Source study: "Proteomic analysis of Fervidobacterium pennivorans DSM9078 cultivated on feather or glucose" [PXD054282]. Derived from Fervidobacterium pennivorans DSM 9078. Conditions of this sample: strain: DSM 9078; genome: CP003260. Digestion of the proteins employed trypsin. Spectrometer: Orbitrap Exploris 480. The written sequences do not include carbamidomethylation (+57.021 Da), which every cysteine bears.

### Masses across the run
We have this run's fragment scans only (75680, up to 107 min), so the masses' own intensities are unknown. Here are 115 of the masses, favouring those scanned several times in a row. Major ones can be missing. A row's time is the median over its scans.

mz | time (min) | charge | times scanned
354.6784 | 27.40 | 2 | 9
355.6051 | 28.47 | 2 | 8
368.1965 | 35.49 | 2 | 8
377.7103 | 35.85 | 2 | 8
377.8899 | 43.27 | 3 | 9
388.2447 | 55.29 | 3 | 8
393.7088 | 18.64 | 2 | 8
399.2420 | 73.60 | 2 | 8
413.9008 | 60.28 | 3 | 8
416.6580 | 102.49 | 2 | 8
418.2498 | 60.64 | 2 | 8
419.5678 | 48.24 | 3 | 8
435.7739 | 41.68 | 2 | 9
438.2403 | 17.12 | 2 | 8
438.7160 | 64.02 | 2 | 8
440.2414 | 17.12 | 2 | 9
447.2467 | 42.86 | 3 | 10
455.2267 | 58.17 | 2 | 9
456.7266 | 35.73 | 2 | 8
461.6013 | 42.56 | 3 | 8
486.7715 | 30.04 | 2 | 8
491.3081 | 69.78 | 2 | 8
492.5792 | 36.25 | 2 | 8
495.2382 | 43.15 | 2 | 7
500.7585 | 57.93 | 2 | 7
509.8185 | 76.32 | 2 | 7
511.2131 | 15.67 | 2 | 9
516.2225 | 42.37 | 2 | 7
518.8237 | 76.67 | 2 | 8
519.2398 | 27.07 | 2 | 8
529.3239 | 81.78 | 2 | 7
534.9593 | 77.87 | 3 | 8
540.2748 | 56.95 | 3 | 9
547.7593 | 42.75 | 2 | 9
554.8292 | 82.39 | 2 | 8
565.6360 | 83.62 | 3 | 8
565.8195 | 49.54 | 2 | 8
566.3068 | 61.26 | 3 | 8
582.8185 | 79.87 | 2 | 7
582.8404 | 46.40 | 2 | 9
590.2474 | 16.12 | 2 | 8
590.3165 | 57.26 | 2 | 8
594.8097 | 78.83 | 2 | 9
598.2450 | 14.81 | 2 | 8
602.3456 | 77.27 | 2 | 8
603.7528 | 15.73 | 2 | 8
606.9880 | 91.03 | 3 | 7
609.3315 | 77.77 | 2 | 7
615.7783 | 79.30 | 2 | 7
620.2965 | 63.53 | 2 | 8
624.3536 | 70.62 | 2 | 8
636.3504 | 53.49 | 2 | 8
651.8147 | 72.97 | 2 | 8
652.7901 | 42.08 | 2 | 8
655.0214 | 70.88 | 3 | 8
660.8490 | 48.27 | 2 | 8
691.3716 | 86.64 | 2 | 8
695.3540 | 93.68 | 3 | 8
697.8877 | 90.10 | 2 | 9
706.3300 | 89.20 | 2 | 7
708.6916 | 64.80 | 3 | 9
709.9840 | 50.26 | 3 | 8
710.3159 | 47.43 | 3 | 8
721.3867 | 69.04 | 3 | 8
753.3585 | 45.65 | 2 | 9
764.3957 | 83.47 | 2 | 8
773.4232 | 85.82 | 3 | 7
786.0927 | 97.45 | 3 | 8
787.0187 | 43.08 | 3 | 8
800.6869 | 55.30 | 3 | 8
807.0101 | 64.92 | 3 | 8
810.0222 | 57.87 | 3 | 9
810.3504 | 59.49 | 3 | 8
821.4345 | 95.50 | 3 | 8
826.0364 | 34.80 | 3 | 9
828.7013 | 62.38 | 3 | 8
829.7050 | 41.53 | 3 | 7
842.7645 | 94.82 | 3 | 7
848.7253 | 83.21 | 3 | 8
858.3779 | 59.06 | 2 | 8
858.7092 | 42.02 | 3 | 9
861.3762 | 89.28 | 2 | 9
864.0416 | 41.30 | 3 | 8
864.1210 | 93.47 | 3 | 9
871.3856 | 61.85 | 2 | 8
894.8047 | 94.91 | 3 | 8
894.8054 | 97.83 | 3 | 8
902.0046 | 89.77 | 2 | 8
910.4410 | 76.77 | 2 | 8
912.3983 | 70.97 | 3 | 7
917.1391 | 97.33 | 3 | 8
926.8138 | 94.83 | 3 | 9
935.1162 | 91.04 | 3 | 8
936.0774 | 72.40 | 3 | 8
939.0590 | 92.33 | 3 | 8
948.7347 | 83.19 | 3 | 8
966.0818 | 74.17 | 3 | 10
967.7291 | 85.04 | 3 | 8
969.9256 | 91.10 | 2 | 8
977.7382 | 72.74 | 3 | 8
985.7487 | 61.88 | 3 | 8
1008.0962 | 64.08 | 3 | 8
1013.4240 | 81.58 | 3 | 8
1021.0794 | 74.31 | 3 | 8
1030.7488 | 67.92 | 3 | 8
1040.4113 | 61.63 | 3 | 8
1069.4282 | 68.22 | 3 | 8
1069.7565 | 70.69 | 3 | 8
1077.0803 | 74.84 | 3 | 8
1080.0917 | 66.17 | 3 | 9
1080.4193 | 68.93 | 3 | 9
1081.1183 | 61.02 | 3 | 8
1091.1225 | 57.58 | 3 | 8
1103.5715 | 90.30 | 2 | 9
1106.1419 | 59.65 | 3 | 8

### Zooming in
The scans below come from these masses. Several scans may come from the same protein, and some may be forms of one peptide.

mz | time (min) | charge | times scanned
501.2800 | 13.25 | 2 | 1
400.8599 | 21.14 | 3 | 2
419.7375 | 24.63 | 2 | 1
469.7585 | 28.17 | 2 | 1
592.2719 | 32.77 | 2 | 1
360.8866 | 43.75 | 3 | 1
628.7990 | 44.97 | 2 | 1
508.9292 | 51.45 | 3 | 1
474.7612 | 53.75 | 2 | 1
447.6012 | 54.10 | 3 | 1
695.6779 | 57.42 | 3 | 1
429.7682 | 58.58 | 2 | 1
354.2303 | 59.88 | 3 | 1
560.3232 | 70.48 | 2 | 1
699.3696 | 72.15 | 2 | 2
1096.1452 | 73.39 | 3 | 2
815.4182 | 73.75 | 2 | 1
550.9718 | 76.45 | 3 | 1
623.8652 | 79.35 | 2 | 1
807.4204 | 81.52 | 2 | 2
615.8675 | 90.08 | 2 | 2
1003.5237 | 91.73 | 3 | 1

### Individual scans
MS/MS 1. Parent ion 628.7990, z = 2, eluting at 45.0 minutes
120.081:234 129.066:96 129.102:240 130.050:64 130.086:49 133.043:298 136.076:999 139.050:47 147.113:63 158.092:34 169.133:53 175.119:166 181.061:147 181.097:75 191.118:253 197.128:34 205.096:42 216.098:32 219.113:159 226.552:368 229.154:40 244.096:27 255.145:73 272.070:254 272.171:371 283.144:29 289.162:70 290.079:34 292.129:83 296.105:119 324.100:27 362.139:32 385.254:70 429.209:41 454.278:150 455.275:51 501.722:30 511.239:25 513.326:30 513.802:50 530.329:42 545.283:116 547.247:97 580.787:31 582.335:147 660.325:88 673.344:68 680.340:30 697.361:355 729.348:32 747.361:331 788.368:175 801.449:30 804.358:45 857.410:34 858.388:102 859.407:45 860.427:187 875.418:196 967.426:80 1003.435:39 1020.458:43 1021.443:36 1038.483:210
Assignment: AFYQSIEENR, probability 0.99
Annotation: 120.081 -> imm F, 136.076 -> imm Y, 158.092 -> y(1)-NH3, 175.119 -> y(1), 191.118 -> a(2), 216.098 -> internal QS, 219.113 -> b(2), 289.162 -> y(2), 292.129 -> internal YQ, 429.209 -> y(7)-H2O++, 547.247 -> y(4), 660.325 -> y(5), 729.348 -> y(6)-H2O, 747.361 -> y(6), 857.410 -> y(7)-H2O, 858.388 -> y(7)-NH3, 875.418 -> y(7), 1038.483 -> y(8)

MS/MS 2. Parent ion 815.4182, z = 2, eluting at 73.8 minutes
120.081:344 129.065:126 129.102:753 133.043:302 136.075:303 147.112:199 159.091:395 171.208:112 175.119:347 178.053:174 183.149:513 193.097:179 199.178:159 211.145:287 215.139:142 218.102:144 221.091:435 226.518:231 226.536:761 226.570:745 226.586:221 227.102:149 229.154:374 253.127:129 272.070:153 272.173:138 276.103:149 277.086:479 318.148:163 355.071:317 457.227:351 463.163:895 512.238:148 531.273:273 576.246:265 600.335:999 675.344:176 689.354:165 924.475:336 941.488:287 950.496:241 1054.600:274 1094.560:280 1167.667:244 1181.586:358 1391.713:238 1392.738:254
Assignment: M[Oxidation]EWLIQNVPEVQK, probability 0.99
Annotation: 129.102 -> y(1)-H2O, 147.112 -> y(1), 159.091 -> imm W, 277.086 -> b(2), 463.163 -> b(3), 576.246 -> b(4), 600.335 -> y(5), 924.475 -> y(8)-NH3, 941.488 -> y(8), 1054.600 -> y(9), 1167.667 -> y(10)

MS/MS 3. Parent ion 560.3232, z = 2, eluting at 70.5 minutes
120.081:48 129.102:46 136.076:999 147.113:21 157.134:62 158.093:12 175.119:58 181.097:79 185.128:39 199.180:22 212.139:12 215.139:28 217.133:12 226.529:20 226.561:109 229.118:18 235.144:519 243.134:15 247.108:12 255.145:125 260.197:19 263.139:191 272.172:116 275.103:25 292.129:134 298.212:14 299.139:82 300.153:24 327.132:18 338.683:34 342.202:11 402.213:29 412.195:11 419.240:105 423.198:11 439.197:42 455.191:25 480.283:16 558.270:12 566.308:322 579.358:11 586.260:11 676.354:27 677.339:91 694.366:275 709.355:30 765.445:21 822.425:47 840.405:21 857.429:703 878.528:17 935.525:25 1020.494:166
Assignment: ALLLNDYGLK, probability 0.65; alternatively ALILNDYGLK, probability 0.30
The I/L forms fit the peaks equally well.
Annotation for the leading candidate: 129.102 -> y(1)-H2O, 136.076 -> imm Y, 147.113 -> y(1), 157.134 -> a(2), 185.128 -> b(2), 260.197 -> y(2), 298.212 -> b(3), 480.283 -> y(4), 709.355 -> y(6), 935.525 -> y(8)
Probable second peptide in the scan: VYYQFFPR [z=2] - 175.119 -> y(1), 263.139 -> b(2), 272.172 -> y(2), 419.240 -> y(3), 566.308 -> y(4), 694.366 -> y(5), 857.429 -> y(6), 1020.494 -> y(7)

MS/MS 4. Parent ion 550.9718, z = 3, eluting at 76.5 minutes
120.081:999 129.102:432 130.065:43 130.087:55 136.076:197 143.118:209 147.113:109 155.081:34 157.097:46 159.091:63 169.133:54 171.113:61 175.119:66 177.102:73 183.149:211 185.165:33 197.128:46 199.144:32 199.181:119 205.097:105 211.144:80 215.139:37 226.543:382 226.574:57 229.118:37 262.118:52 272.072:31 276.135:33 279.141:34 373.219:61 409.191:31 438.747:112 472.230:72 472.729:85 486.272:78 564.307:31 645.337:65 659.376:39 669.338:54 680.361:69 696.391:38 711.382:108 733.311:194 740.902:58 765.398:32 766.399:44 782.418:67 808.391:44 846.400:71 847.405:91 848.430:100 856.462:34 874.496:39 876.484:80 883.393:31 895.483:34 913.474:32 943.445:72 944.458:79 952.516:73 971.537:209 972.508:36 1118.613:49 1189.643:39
Assignment: AVYKDLLHFEFIR, probability 0.99
Annotation: 120.081 -> imm F, 136.076 -> imm Y, 143.118 -> a(2), 171.113 -> b(2), 175.119 -> y(1), 564.307 -> y(4), 659.376 -> y(10)++, 711.382 -> y(5), 740.902 -> y(11)++, 848.430 -> y(6), 1189.643 -> y(9)

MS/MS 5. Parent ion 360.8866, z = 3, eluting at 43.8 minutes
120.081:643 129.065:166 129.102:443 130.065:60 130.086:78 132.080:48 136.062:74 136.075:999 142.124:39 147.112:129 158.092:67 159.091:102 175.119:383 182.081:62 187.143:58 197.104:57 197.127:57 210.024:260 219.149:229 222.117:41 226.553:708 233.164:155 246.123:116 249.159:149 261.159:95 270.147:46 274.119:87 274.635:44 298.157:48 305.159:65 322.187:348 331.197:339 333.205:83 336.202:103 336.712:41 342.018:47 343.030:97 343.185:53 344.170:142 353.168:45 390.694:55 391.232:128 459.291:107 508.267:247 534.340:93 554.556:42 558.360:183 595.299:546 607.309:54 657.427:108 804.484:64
Assignment: YLFVVKPSK, probability 0.98
Annotation: 120.081 -> imm F, 129.102 -> y(1)-H2O, 130.086 -> y(1)-NH3, 136.075 -> imm Y, 147.112 -> y(1), 249.159 -> a(2), 331.197 -> y(3), 459.291 -> y(4), 558.360 -> y(5), 657.427 -> y(6)

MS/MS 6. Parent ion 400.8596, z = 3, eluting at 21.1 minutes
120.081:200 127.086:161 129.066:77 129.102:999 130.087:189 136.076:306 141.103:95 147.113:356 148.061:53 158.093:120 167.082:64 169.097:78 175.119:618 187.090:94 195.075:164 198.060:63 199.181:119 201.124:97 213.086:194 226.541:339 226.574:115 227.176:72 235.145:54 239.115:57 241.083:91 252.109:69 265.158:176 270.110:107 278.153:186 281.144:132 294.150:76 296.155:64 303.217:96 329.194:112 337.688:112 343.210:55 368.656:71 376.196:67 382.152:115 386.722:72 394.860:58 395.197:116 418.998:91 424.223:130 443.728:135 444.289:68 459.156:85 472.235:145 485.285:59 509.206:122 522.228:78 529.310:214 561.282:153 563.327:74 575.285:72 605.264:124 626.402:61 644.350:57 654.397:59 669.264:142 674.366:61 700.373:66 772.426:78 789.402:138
Assignment: QEGPDLHNYK, probability 0.99
Annotation: 129.102 -> y(1)-H2O, 130.087 -> y(1)-NH3, 136.076 -> imm Y, 147.113 -> y(1), 241.083 -> b(2)-NH3, 270.110 -> internal GPD, 281.144 -> y(4)++, 296.155 -> y(7)+++, 337.688 -> y(5)++, 394.860 -> parent-H2O+++, 395.197 -> y(6)++, 424.223 -> y(3), 443.728 -> y(7)++, 472.235 -> y(8)++, 509.206 -> b(5)-H2O, 561.282 -> y(4), 674.366 -> y(5), 789.402 -> y(6)

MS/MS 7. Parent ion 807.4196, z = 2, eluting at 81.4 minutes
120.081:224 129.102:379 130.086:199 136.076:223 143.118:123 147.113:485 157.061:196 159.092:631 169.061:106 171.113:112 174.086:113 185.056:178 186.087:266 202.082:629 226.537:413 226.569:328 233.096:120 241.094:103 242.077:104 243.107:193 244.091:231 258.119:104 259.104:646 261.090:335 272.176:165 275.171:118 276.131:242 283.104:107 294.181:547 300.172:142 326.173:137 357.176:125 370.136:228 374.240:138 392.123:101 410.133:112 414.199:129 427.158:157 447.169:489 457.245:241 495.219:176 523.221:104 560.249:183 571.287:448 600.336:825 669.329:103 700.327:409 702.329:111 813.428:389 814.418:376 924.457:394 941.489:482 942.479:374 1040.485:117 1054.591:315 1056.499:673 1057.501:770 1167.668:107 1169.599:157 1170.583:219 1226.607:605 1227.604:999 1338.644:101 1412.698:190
Against scan 2, this peptide measures about 16.00 Da lighter. Recurring here: that scan's y(1), y(5), y(9) and y(10). Moved by the same mass: that scan's b(2) to 261.090, b(3) to 447.169, b(4) to 560.249.
Assignment: MEWLIQNVPEVQK, probability 0.99
Annotation: 129.102 -> y(1)-H2O, 130.086 -> y(1)-NH3, 147.113 -> y(1), 159.092 -> imm W, 233.096 -> a(2), 261.090 -> b(2), 275.171 -> y(2), 326.173 -> internal VPE, 357.176 -> internal EVQ, 374.240 -> y(3), 447.169 -> b(3), 560.249 -> b(4), 600.336 -> y(5), 1054.591 -> y(9), 1167.668 -> y(10)
Probable second peptide in the scan: SNGQGLDQLENYFK [z=2] - 202.082 -> b(2), 259.104 -> b(3), 294.181 -> y(2), 457.245 -> y(3), 571.287 -> y(4), 700.327 -> y(5), 1056.499 -> y(8), 1226.607 -> y(10)

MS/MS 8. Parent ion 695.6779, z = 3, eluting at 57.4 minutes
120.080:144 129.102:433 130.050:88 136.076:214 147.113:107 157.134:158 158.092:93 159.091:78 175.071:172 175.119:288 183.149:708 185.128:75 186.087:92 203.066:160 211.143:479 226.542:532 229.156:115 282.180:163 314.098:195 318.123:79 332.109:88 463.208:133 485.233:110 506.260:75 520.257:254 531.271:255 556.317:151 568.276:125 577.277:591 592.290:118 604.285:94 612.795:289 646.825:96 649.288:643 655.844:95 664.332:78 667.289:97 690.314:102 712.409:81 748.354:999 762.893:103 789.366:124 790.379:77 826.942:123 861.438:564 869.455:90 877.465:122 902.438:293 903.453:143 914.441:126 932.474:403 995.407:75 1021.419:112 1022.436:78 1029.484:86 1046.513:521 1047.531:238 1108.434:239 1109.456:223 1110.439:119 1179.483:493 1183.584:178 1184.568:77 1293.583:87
Assignment: DSETKEVLHNAIVWQCR, probability 0.99
Annotation: 157.134 -> internal AI-CO, 158.092 -> y(1)-NH3, 159.091 -> imm W, 175.071 -> a(2), 175.119 -> y(1), 185.128 -> internal AI, 186.087 -> internal NA, 203.066 -> b(2), 314.098 -> b(3)-H2O, 318.123 -> y(2)-NH3, 332.109 -> b(3), 463.208 -> y(3), 520.257 -> b(9)++, 568.276 -> b(10)-H2O++, 577.277 -> b(10)++, 592.290 -> y(9)++, 604.285 -> b(11)-NH3++, 612.795 -> b(11)++, 649.288 -> y(4), 748.354 -> y(5), 762.893 -> y(12)++, 789.366 -> b(7), 826.942 -> y(13)++, 861.438 -> y(6), 877.465 -> y(14)++, 902.438 -> b(8), 932.474 -> y(7), 1029.484 -> y(8)-NH3, 1046.513 -> y(8), 1183.584 -> y(9)

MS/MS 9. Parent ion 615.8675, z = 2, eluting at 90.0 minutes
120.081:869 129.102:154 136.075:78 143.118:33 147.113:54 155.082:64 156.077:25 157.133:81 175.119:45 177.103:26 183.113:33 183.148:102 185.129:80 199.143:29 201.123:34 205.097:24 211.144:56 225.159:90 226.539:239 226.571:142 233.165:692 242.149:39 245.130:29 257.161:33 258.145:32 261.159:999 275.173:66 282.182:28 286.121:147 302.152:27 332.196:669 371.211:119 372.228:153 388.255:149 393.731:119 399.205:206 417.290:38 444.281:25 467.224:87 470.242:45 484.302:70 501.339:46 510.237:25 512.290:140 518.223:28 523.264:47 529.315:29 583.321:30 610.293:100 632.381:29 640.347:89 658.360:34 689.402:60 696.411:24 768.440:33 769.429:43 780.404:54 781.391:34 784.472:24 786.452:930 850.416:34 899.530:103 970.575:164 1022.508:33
Assignment: FLALPGMILQK, probability 0.99
Annotation: 120.081 -> imm F, 129.102 -> y(1)-H2O, 147.113 -> y(1), 155.082 -> internal PG, 157.133 -> internal LA-CO, 183.148 -> internal LP-CO, 185.129 -> internal LA, 211.144 -> internal LP, 233.165 -> a(2), 242.149 -> internal LQ, 245.130 -> internal MI, 257.161 -> y(2)-H2O, 258.145 -> y(2)-NH3, 261.159 -> b(2), 275.173 -> y(2), 282.182 -> internal ALP, 286.121 -> internal PGM, 302.152 -> internal GMI, 332.196 -> b(3), 388.255 -> y(3), 393.731 -> y(7)++, 399.205 -> internal LPGM, 501.339 -> y(4), 512.290 -> internal PGMIL, 632.381 -> y(5), 640.347 -> internal PGMILQ, 689.402 -> y(6), 769.429 -> y(7)-NH3, 786.452 -> y(7), 899.530 -> y(8), 970.575 -> y(9)

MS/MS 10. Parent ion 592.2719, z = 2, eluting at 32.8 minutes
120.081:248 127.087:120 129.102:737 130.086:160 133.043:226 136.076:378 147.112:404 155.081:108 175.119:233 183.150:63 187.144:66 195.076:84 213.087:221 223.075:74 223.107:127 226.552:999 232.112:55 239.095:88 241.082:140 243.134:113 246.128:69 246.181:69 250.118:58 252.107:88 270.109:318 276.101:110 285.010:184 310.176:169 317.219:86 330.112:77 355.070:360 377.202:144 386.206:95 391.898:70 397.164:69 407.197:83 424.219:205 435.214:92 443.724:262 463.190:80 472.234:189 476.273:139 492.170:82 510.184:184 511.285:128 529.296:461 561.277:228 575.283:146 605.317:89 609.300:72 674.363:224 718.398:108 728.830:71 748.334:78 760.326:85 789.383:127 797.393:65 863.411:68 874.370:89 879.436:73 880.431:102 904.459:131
Relative to scan 6, this peptide measures about 17.03 Da lighter. Shared peaks include that scan's y(1), y(3), y(4), y(5), y(6), y(7)++ and y(8)++.
Assignment: [Gln->pyro-Glu]-QEGPDLHNYK, probability 0.99
Annotation: 129.102 -> y(1)-H2O, 130.086 -> y(1)-NH3, 136.076 -> imm Y, 147.112 -> y(1), 213.087 -> a(2), 241.082 -> b(2), 270.109 -> a(3), 310.176 -> y(2), 407.197 -> y(3)-NH3, 424.219 -> y(3), 435.214 -> y(7)-NH3++, 443.724 -> y(7)++, 472.234 -> y(8)++, 492.170 -> b(5)-H2O, 510.184 -> b(5), 561.277 -> y(4), 674.363 -> y(5), 760.326 -> b(7), 789.383 -> y(6), 874.370 -> b(8)
Probable second peptide in the scan: M[Oxidation]KFQGTCGEIEVTEK [z=3] - 377.202 -> y(3), 476.273 -> y(4), 605.317 -> y(5), 718.398 -> y(6), 904.459 -> y(8)

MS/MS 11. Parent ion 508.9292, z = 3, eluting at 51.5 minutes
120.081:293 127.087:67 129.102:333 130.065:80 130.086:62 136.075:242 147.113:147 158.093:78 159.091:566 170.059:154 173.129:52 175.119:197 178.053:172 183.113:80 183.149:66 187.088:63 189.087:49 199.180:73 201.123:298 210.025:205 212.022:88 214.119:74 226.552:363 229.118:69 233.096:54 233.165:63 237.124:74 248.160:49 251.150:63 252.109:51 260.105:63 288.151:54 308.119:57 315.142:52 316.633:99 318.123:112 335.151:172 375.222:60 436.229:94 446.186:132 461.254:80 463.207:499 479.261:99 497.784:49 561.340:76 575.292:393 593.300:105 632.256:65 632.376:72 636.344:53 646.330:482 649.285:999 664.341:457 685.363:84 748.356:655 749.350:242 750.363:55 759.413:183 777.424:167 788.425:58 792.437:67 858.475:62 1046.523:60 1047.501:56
Relative to scan 8, this peptide measures about 560.25 Da lighter. Shared peaks include that scan's y(1), y(3), y(4), y(5) and y(8). Moved by the same mass: scan 8's b(7) to 229.118 (b(2) here).
Assignment: EVLHNAIVWQCR, probability 0.99
Annotation: 158.093 -> y(1)-NH3, 159.091 -> imm W, 175.119 -> y(1), 201.123 -> a(2), 229.118 -> b(2), 251.150 -> internal LH, 252.109 -> internal HN, 288.151 -> b(5)-H2O++, 316.633 -> y(4)-NH3++, 318.123 -> y(2)-NH3, 335.151 -> y(2), 436.229 -> internal LHNA, 446.186 -> y(3)-NH3, 461.254 -> b(4)-H2O, 463.207 -> y(3), 479.261 -> b(4), 575.292 -> b(5)-H2O, 593.300 -> b(5), 632.256 -> y(4)-NH3, 636.344 -> a(6), 646.330 -> b(6)-H2O, 649.285 -> y(4), 664.341 -> b(6), 748.356 -> y(5), 759.413 -> b(7)-H2O, 777.424 -> b(7), 858.475 -> b(8)-H2O, 1046.523 -> y(8)

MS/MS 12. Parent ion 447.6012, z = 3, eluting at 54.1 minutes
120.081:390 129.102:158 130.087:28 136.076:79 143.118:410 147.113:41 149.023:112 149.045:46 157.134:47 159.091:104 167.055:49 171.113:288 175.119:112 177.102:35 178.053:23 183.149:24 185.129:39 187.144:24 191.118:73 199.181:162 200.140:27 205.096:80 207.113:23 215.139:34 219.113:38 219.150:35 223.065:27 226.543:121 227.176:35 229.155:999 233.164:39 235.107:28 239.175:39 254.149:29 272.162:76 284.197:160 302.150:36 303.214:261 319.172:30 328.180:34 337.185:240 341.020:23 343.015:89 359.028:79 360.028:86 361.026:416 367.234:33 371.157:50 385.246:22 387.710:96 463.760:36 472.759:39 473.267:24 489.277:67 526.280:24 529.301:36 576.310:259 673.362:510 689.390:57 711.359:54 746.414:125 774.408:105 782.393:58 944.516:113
Assignment: GLIIGLTPGTDKR, probability 0.99
Annotation: 143.118 -> a(2), 171.113 -> b(2), 175.119 -> y(1), 254.149 -> internal GLT-H2O, 272.162 -> internal GLT, 284.197 -> b(3), 303.214 -> y(2), 328.180 -> y(6)-H2O++, 337.185 -> y(6)++, 371.157 -> internal PGTD, 385.246 -> internal IGLT, 387.710 -> y(7)++, 463.760 -> y(9)-H2O++, 472.759 -> y(9)++, 529.301 -> y(10)++, 576.310 -> y(5), 673.362 -> y(6), 774.408 -> y(7), 944.516 -> y(9)

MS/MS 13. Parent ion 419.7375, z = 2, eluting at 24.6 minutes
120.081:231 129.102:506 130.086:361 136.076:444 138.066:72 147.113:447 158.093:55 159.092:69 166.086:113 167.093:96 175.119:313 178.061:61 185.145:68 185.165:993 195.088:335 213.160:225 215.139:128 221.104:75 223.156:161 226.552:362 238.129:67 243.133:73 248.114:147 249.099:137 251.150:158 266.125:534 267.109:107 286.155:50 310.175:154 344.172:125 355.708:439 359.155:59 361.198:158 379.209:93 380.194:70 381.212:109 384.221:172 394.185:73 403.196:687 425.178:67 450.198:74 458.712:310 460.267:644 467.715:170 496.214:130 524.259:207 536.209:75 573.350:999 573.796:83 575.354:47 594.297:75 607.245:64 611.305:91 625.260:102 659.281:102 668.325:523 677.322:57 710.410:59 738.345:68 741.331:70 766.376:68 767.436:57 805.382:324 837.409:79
Assignment: no peptide assigned

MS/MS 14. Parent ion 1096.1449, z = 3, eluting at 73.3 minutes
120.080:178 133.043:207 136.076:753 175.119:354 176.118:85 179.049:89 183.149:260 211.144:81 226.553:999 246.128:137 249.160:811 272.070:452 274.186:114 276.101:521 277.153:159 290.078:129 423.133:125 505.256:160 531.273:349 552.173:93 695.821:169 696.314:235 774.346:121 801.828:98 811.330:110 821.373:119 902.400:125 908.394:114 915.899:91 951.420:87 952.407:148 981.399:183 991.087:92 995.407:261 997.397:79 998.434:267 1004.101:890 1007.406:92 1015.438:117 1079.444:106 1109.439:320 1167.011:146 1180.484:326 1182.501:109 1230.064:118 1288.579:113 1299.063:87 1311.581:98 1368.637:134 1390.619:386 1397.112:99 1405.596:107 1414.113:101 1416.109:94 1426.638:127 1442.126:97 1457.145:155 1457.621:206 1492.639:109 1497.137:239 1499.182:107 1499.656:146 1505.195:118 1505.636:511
Assignment: none found

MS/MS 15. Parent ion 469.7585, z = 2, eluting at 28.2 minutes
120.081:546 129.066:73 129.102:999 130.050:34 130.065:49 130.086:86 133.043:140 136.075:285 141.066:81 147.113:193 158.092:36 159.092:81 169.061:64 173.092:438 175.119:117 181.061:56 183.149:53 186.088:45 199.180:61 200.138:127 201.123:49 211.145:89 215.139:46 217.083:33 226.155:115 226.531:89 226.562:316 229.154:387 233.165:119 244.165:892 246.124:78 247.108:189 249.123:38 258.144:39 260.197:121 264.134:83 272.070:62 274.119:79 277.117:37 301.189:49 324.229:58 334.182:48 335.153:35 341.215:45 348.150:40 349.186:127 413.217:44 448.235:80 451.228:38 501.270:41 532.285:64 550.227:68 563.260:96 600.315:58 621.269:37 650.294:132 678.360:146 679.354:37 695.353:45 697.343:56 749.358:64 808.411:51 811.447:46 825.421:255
Assignment: LFDRYPK, probability 0.95
Annotation: 120.081 -> imm F, 129.102 -> y(1)-H2O, 130.086 -> y(1)-NH3, 136.075 -> imm Y, 147.113 -> y(1), 226.155 -> y(2)-H2O, 233.165 -> a(2), 244.165 -> y(2), 413.217 -> y(6)++, 532.285 -> b(4), 678.360 -> y(5), 695.353 -> b(5), 808.411 -> y(6)-NH3, 825.421 -> y(6)

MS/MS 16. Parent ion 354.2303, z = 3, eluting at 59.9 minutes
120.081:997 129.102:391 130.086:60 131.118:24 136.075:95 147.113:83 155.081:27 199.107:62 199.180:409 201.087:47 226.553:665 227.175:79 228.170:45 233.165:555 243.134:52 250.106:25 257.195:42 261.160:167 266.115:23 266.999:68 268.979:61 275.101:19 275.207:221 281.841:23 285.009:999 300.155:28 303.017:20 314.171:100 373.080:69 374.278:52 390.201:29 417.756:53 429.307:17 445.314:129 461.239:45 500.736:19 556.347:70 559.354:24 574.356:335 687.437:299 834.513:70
Assignment: LLFLEAVKK, probability 0.99
Annotation: 120.081 -> imm F, 129.102 -> y(1)-H2O, 130.086 -> y(1)-NH3, 147.113 -> y(1), 199.180 -> a(2), 201.087 -> internal EA, 227.175 -> b(2), 228.170 -> internal VK, 233.165 -> internal LF-CO, 243.134 -> internal LE, 257.195 -> y(2)-H2O, 261.160 -> internal LF, 275.207 -> y(2), 300.155 -> internal EAV, 314.171 -> internal LEA, 374.278 -> y(3), 390.201 -> internal FLE, 417.756 -> y(7)++, 445.314 -> y(4), 461.239 -> internal FLEA, 556.347 -> y(5)-H2O, 574.356 -> y(5), 687.437 -> y(6), 834.513 -> y(7)

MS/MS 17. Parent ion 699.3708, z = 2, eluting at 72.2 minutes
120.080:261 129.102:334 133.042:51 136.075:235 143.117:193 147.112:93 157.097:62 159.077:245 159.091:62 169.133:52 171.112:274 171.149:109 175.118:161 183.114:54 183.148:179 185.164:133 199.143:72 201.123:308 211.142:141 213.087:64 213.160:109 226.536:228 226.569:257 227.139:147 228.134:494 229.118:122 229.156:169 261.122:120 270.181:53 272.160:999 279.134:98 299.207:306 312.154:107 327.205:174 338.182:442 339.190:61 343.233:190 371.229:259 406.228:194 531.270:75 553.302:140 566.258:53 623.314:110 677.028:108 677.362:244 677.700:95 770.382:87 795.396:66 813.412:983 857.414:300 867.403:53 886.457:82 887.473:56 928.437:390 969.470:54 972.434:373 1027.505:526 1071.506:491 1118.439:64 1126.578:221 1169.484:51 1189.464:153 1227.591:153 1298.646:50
Assignment: TGLVVDPYFSATK, probability 0.99
Annotation: 120.080 -> imm F, 129.102 -> y(1)-H2O, 136.075 -> imm Y, 147.112 -> y(1), 159.077 -> b(2), 270.181 -> internal GLV, 272.160 -> b(3), 312.154 -> internal VDP, 343.233 -> a(4), 371.229 -> b(4), 406.228 -> y(4), 553.302 -> y(5), 566.258 -> internal PYFSA, 795.396 -> y(7)-H2O, 813.412 -> y(7), 928.437 -> y(8), 1027.505 -> y(9), 1126.578 -> y(10)

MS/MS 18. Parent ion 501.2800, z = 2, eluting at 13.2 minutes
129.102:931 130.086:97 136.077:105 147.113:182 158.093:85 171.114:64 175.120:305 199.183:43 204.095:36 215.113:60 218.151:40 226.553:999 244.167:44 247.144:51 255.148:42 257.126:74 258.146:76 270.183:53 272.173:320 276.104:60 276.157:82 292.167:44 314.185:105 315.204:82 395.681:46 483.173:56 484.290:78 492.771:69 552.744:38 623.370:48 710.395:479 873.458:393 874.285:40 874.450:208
Assignment: KYSTIHPR, probability 0.99
Annotation: 136.077 -> imm Y, 158.093 -> y(1)-NH3, 175.120 -> y(1), 255.148 -> y(2)-NH3, 272.173 -> y(2), 292.167 -> b(2), 492.771 -> parent-NH3++, 623.370 -> y(5), 710.395 -> y(6), 873.458 -> y(7)

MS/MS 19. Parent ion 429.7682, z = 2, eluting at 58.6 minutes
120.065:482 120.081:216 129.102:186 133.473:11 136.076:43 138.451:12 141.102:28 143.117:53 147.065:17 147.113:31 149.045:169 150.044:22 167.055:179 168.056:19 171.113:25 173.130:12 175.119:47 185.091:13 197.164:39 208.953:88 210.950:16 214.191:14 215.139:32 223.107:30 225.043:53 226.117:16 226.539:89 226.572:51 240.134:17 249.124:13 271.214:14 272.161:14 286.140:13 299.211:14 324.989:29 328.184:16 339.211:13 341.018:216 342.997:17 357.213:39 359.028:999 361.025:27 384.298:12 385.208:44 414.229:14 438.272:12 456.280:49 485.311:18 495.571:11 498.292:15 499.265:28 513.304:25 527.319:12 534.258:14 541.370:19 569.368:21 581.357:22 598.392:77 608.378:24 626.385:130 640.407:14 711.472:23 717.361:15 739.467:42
Assignment: KIDVIGIT, probability 0.98
Annotation: 120.065 -> y(1), 214.191 -> a(2), 215.139 -> y(2)-H2O, 272.161 -> y(3)-H2O, 328.184 -> internal IDV, 357.213 -> b(3), 385.208 -> internal DVIG, 438.272 -> b(4)-H2O, 456.280 -> b(4), 541.370 -> a(5), 569.368 -> b(5), 598.392 -> a(6), 608.378 -> b(6)-H2O, 626.385 -> b(6), 711.472 -> a(7), 739.467 -> b(7)

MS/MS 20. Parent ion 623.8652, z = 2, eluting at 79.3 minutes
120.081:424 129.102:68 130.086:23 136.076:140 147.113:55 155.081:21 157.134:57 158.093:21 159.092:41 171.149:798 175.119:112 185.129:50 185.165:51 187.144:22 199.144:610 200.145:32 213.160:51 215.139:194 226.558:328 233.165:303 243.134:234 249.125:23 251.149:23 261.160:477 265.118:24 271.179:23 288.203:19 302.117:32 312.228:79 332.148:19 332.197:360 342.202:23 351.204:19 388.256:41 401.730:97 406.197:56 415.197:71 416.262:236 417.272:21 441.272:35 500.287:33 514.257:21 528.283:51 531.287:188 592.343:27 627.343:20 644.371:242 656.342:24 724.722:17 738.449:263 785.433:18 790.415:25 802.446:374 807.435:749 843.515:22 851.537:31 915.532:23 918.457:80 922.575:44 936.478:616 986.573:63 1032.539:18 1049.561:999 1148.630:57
Compared with scan 9, this peptide measures about 16.00 Da heavier. The peaks in common include that scan's b(2), b(3), y(1) and y(3). Moved by the same mass, divided by the ion's charge: scan 9's y(7) to 802.446, y(7)++ to 401.730, y(8) to 915.532, y(9) to 986.573.
Assignment: FLALPGM[Oxidation]ILQK, probability 0.90; alternatively FLALP[Oxidation]GMILQK, probability 0.10
The doubt is over which residue is modified.
Annotation for the leading candidate: 120.081 -> imm F, 129.102 -> y(1)-H2O, 130.086 -> y(1)-NH3, 147.113 -> y(1), 233.165 -> a(2), 261.160 -> b(2), 302.117 -> internal PGM[Oxidation], 332.197 -> b(3), 388.256 -> y(3), 401.730 -> y(7)++, 528.283 -> internal PGM[Oxidation]IL, 656.342 -> internal PGM[Oxidation]ILQ, 738.449 -> y(7)-CH4SO, 785.433 -> y(7)-NH3, 802.446 -> y(7), 851.537 -> y(8)-CH4SO, 915.532 -> y(8), 922.575 -> y(9)-CH4SO, 986.573 -> y(9)

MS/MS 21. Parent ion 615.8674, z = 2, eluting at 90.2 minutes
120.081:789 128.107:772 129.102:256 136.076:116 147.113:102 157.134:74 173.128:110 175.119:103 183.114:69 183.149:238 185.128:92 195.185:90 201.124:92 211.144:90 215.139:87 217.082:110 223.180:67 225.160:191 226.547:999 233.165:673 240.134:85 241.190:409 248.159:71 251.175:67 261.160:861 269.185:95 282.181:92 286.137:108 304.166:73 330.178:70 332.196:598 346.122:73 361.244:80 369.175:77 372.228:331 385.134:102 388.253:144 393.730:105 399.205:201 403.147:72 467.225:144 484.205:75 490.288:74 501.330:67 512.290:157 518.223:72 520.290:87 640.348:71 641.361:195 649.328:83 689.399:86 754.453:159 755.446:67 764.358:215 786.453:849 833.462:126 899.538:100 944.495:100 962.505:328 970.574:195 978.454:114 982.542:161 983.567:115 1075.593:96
Same precursor as scan 9 and at about the same time. Recurring here: scan 9's b(3), y(1), y(3), y(6), y(7), y(7)++, y(8) and y(9).
Assignment: FLALPGMILQK, probability 0.99
Annotation: 120.081 -> imm F, 129.102 -> y(1)-H2O, 147.113 -> y(1), 233.165 -> a(2), 261.160 -> b(2), 282.181 -> internal ALP, 332.196 -> b(3), 388.253 -> y(3), 393.730 -> y(7)++, 399.205 -> internal LPGM, 512.290 -> internal PGMIL, 640.348 -> internal PGMILQ, 689.399 -> y(6), 786.453 -> y(7), 899.538 -> y(8), 970.574 -> y(9)

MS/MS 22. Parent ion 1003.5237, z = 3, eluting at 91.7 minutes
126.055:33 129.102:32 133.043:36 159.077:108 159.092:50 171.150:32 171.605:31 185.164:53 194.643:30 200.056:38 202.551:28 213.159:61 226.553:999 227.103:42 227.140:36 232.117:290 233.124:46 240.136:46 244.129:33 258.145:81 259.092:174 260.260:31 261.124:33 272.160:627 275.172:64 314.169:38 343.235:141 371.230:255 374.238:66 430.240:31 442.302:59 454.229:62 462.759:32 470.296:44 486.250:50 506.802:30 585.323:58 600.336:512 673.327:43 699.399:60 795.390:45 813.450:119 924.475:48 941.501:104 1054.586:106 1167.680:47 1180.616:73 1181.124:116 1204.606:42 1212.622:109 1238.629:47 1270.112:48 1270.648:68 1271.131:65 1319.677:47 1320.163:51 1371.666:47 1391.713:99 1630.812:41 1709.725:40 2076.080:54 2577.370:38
Compared with scan 2, the neutral mass is about 1378.73 Da heavier. Shared peaks include scan 2's y(5), y(8), y(9) and y(10).
Assignment: TGLVVDPYFSATKM[Oxidation]EWLIQNVPEVQK, probability 0.99
Annotation: 129.102 -> y(1)-H2O, 159.077 -> b(2), 159.092 -> imm W, 185.164 -> internal LV-CO, 213.159 -> internal LV, 227.103 -> internal PE, 258.145 -> y(2)-NH3, 261.124 -> internal PY, 272.160 -> b(3), 275.172 -> y(2), 314.169 -> internal VVD, 343.235 -> a(4), 371.230 -> b(4), 374.238 -> y(3), 442.302 -> a(5), 454.229 -> internal PEVQ, 470.296 -> b(5), 486.250 -> y(4)-NH3, 585.323 -> b(6), 600.336 -> y(5), 699.399 -> y(6), 813.450 -> y(7), 924.475 -> y(8)-NH3, 941.501 -> y(8), 1054.586 -> y(9), 1167.680 -> y(10), 1180.616 -> y(20)-CH4SO++, 1181.124 -> y(20)-CH4SO++ 13C, 1212.622 -> y(20)++, 1270.112 -> y(21)++, 1319.677 -> y(22)++

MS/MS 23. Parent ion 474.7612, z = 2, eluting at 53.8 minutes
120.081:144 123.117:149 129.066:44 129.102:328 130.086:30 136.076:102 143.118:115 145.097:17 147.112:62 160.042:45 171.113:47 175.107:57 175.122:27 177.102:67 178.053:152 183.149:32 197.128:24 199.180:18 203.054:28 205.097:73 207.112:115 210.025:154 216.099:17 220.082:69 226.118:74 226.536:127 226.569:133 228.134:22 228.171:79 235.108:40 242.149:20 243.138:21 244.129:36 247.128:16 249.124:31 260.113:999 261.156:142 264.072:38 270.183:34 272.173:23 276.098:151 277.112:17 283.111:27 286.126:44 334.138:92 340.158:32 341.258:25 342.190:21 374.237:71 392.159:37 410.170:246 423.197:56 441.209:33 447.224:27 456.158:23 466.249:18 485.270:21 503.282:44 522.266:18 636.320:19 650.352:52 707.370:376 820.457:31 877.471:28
Assignment: AGIGFELNK, probability 0.99
Annotation: 120.081 -> imm F, 129.066 -> b(2), 129.102 -> y(1)-H2O, 130.086 -> y(1)-NH3, 147.112 -> y(1), 228.134 -> internal GIG, 242.149 -> b(3), 243.138 -> y(4)-H2O++, 244.129 -> y(2)-NH3, 261.156 -> y(2), 334.138 -> internal GFE, 374.237 -> y(3), 447.224 -> internal IGFE, 466.249 -> parent-NH3++, 485.270 -> y(4)-H2O, 503.282 -> y(4), 650.352 -> y(5), 707.370 -> y(6), 820.457 -> y(7), 877.471 -> y(8)

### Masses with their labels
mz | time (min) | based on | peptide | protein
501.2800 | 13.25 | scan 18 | KYSTIHPR | Metal-dependent enzyme (H9UAV8)
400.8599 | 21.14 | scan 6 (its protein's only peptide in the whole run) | QEGPDLHNYK | mraY (rests on one peptide)
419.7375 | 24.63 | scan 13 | unlabelled | -
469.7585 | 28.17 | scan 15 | LFDRYPK | Metal-dependent enzyme (H9UAV8)
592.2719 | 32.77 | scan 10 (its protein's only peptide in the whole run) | [Gln->pyro-Glu]-QEGPDLHNYK | mraY (rests on one peptide)
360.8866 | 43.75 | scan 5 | YLFVVKPSK | Membrane protein (H9UED5)
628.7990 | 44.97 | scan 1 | AFYQSIEENR | Membrane protein (H9UED5)
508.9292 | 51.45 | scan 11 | EVLHNAIVWQCR | ATP:glycerol 3-phosphotransferase (H9UA16)
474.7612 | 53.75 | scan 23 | AGIGFELNK | Membrane protein (H9UED5)
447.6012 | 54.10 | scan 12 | GLIIGLTPGTDKR | ATP:glycerol 3-phosphotransferase (H9UA16)
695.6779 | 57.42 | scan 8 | DSETKEVLHNAIVWQCR | ATP:glycerol 3-phosphotransferase (H9UA16)
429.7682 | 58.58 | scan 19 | KIDVIGIT | ATP:glycerol 3-phosphotransferase (H9UA16)
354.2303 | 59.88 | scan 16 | LLFLEAVKK | Membrane protein (H9UED5)
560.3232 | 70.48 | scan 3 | ALLLNDYGLK (I or L uncertain) | Membrane protein (H9UED5)
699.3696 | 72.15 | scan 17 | TGLVVDPYFSATK | ATP:glycerol 3-phosphotransferase (H9UA16)
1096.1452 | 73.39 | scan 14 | unlabelled | -
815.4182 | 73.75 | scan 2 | M[Oxidation]EWLIQNVPEVQK | ATP:glycerol 3-phosphotransferase (H9UA16)
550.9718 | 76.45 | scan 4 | AVYKDLLHFEFIR | Membrane protein (H9UED5)
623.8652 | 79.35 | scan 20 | FLALPGM[Oxidation]ILQK (site uncertain) | Metal-dependent enzyme (H9UAV8)
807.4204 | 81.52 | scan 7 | MEWLIQNVPEVQK | ATP:glycerol 3-phosphotransferase (H9UA16)
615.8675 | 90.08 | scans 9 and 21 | FLALPGMILQK | Metal-dependent enzyme (H9UAV8)
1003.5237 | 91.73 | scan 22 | TGLVVDPYFSATKM[Oxidation]EWLIQNVPEVQK | ATP:glycerol 3-phosphotransferase (H9UA16)

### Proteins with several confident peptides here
- Scans 1, 3, 4, 5, 16 and 23: 6 peptides of Membrane protein (Ferpe_1827, H9UED5). These scans cover residues 2-10, 207-215, 219-227, 299-308, 352-361 and 436-448 of its 470 residues.
- Scans 2, 7, 8, 11, 12, 17, 19 and 22: 7 peptides of ATP:glycerol 3-phosphotransferase (Ferpe_0208, H9UA16). These scans cover residues 69-76, 86-102, 123-148 and 349-361 of its 481 residues.
- Scans 9, 15, 18, 20 and 21: 3 peptides of Metal-dependent enzyme (Ferpe_0513, H9UAV8). These scans cover residues 174-181, 232-238 and 241-251 of its 305 residues.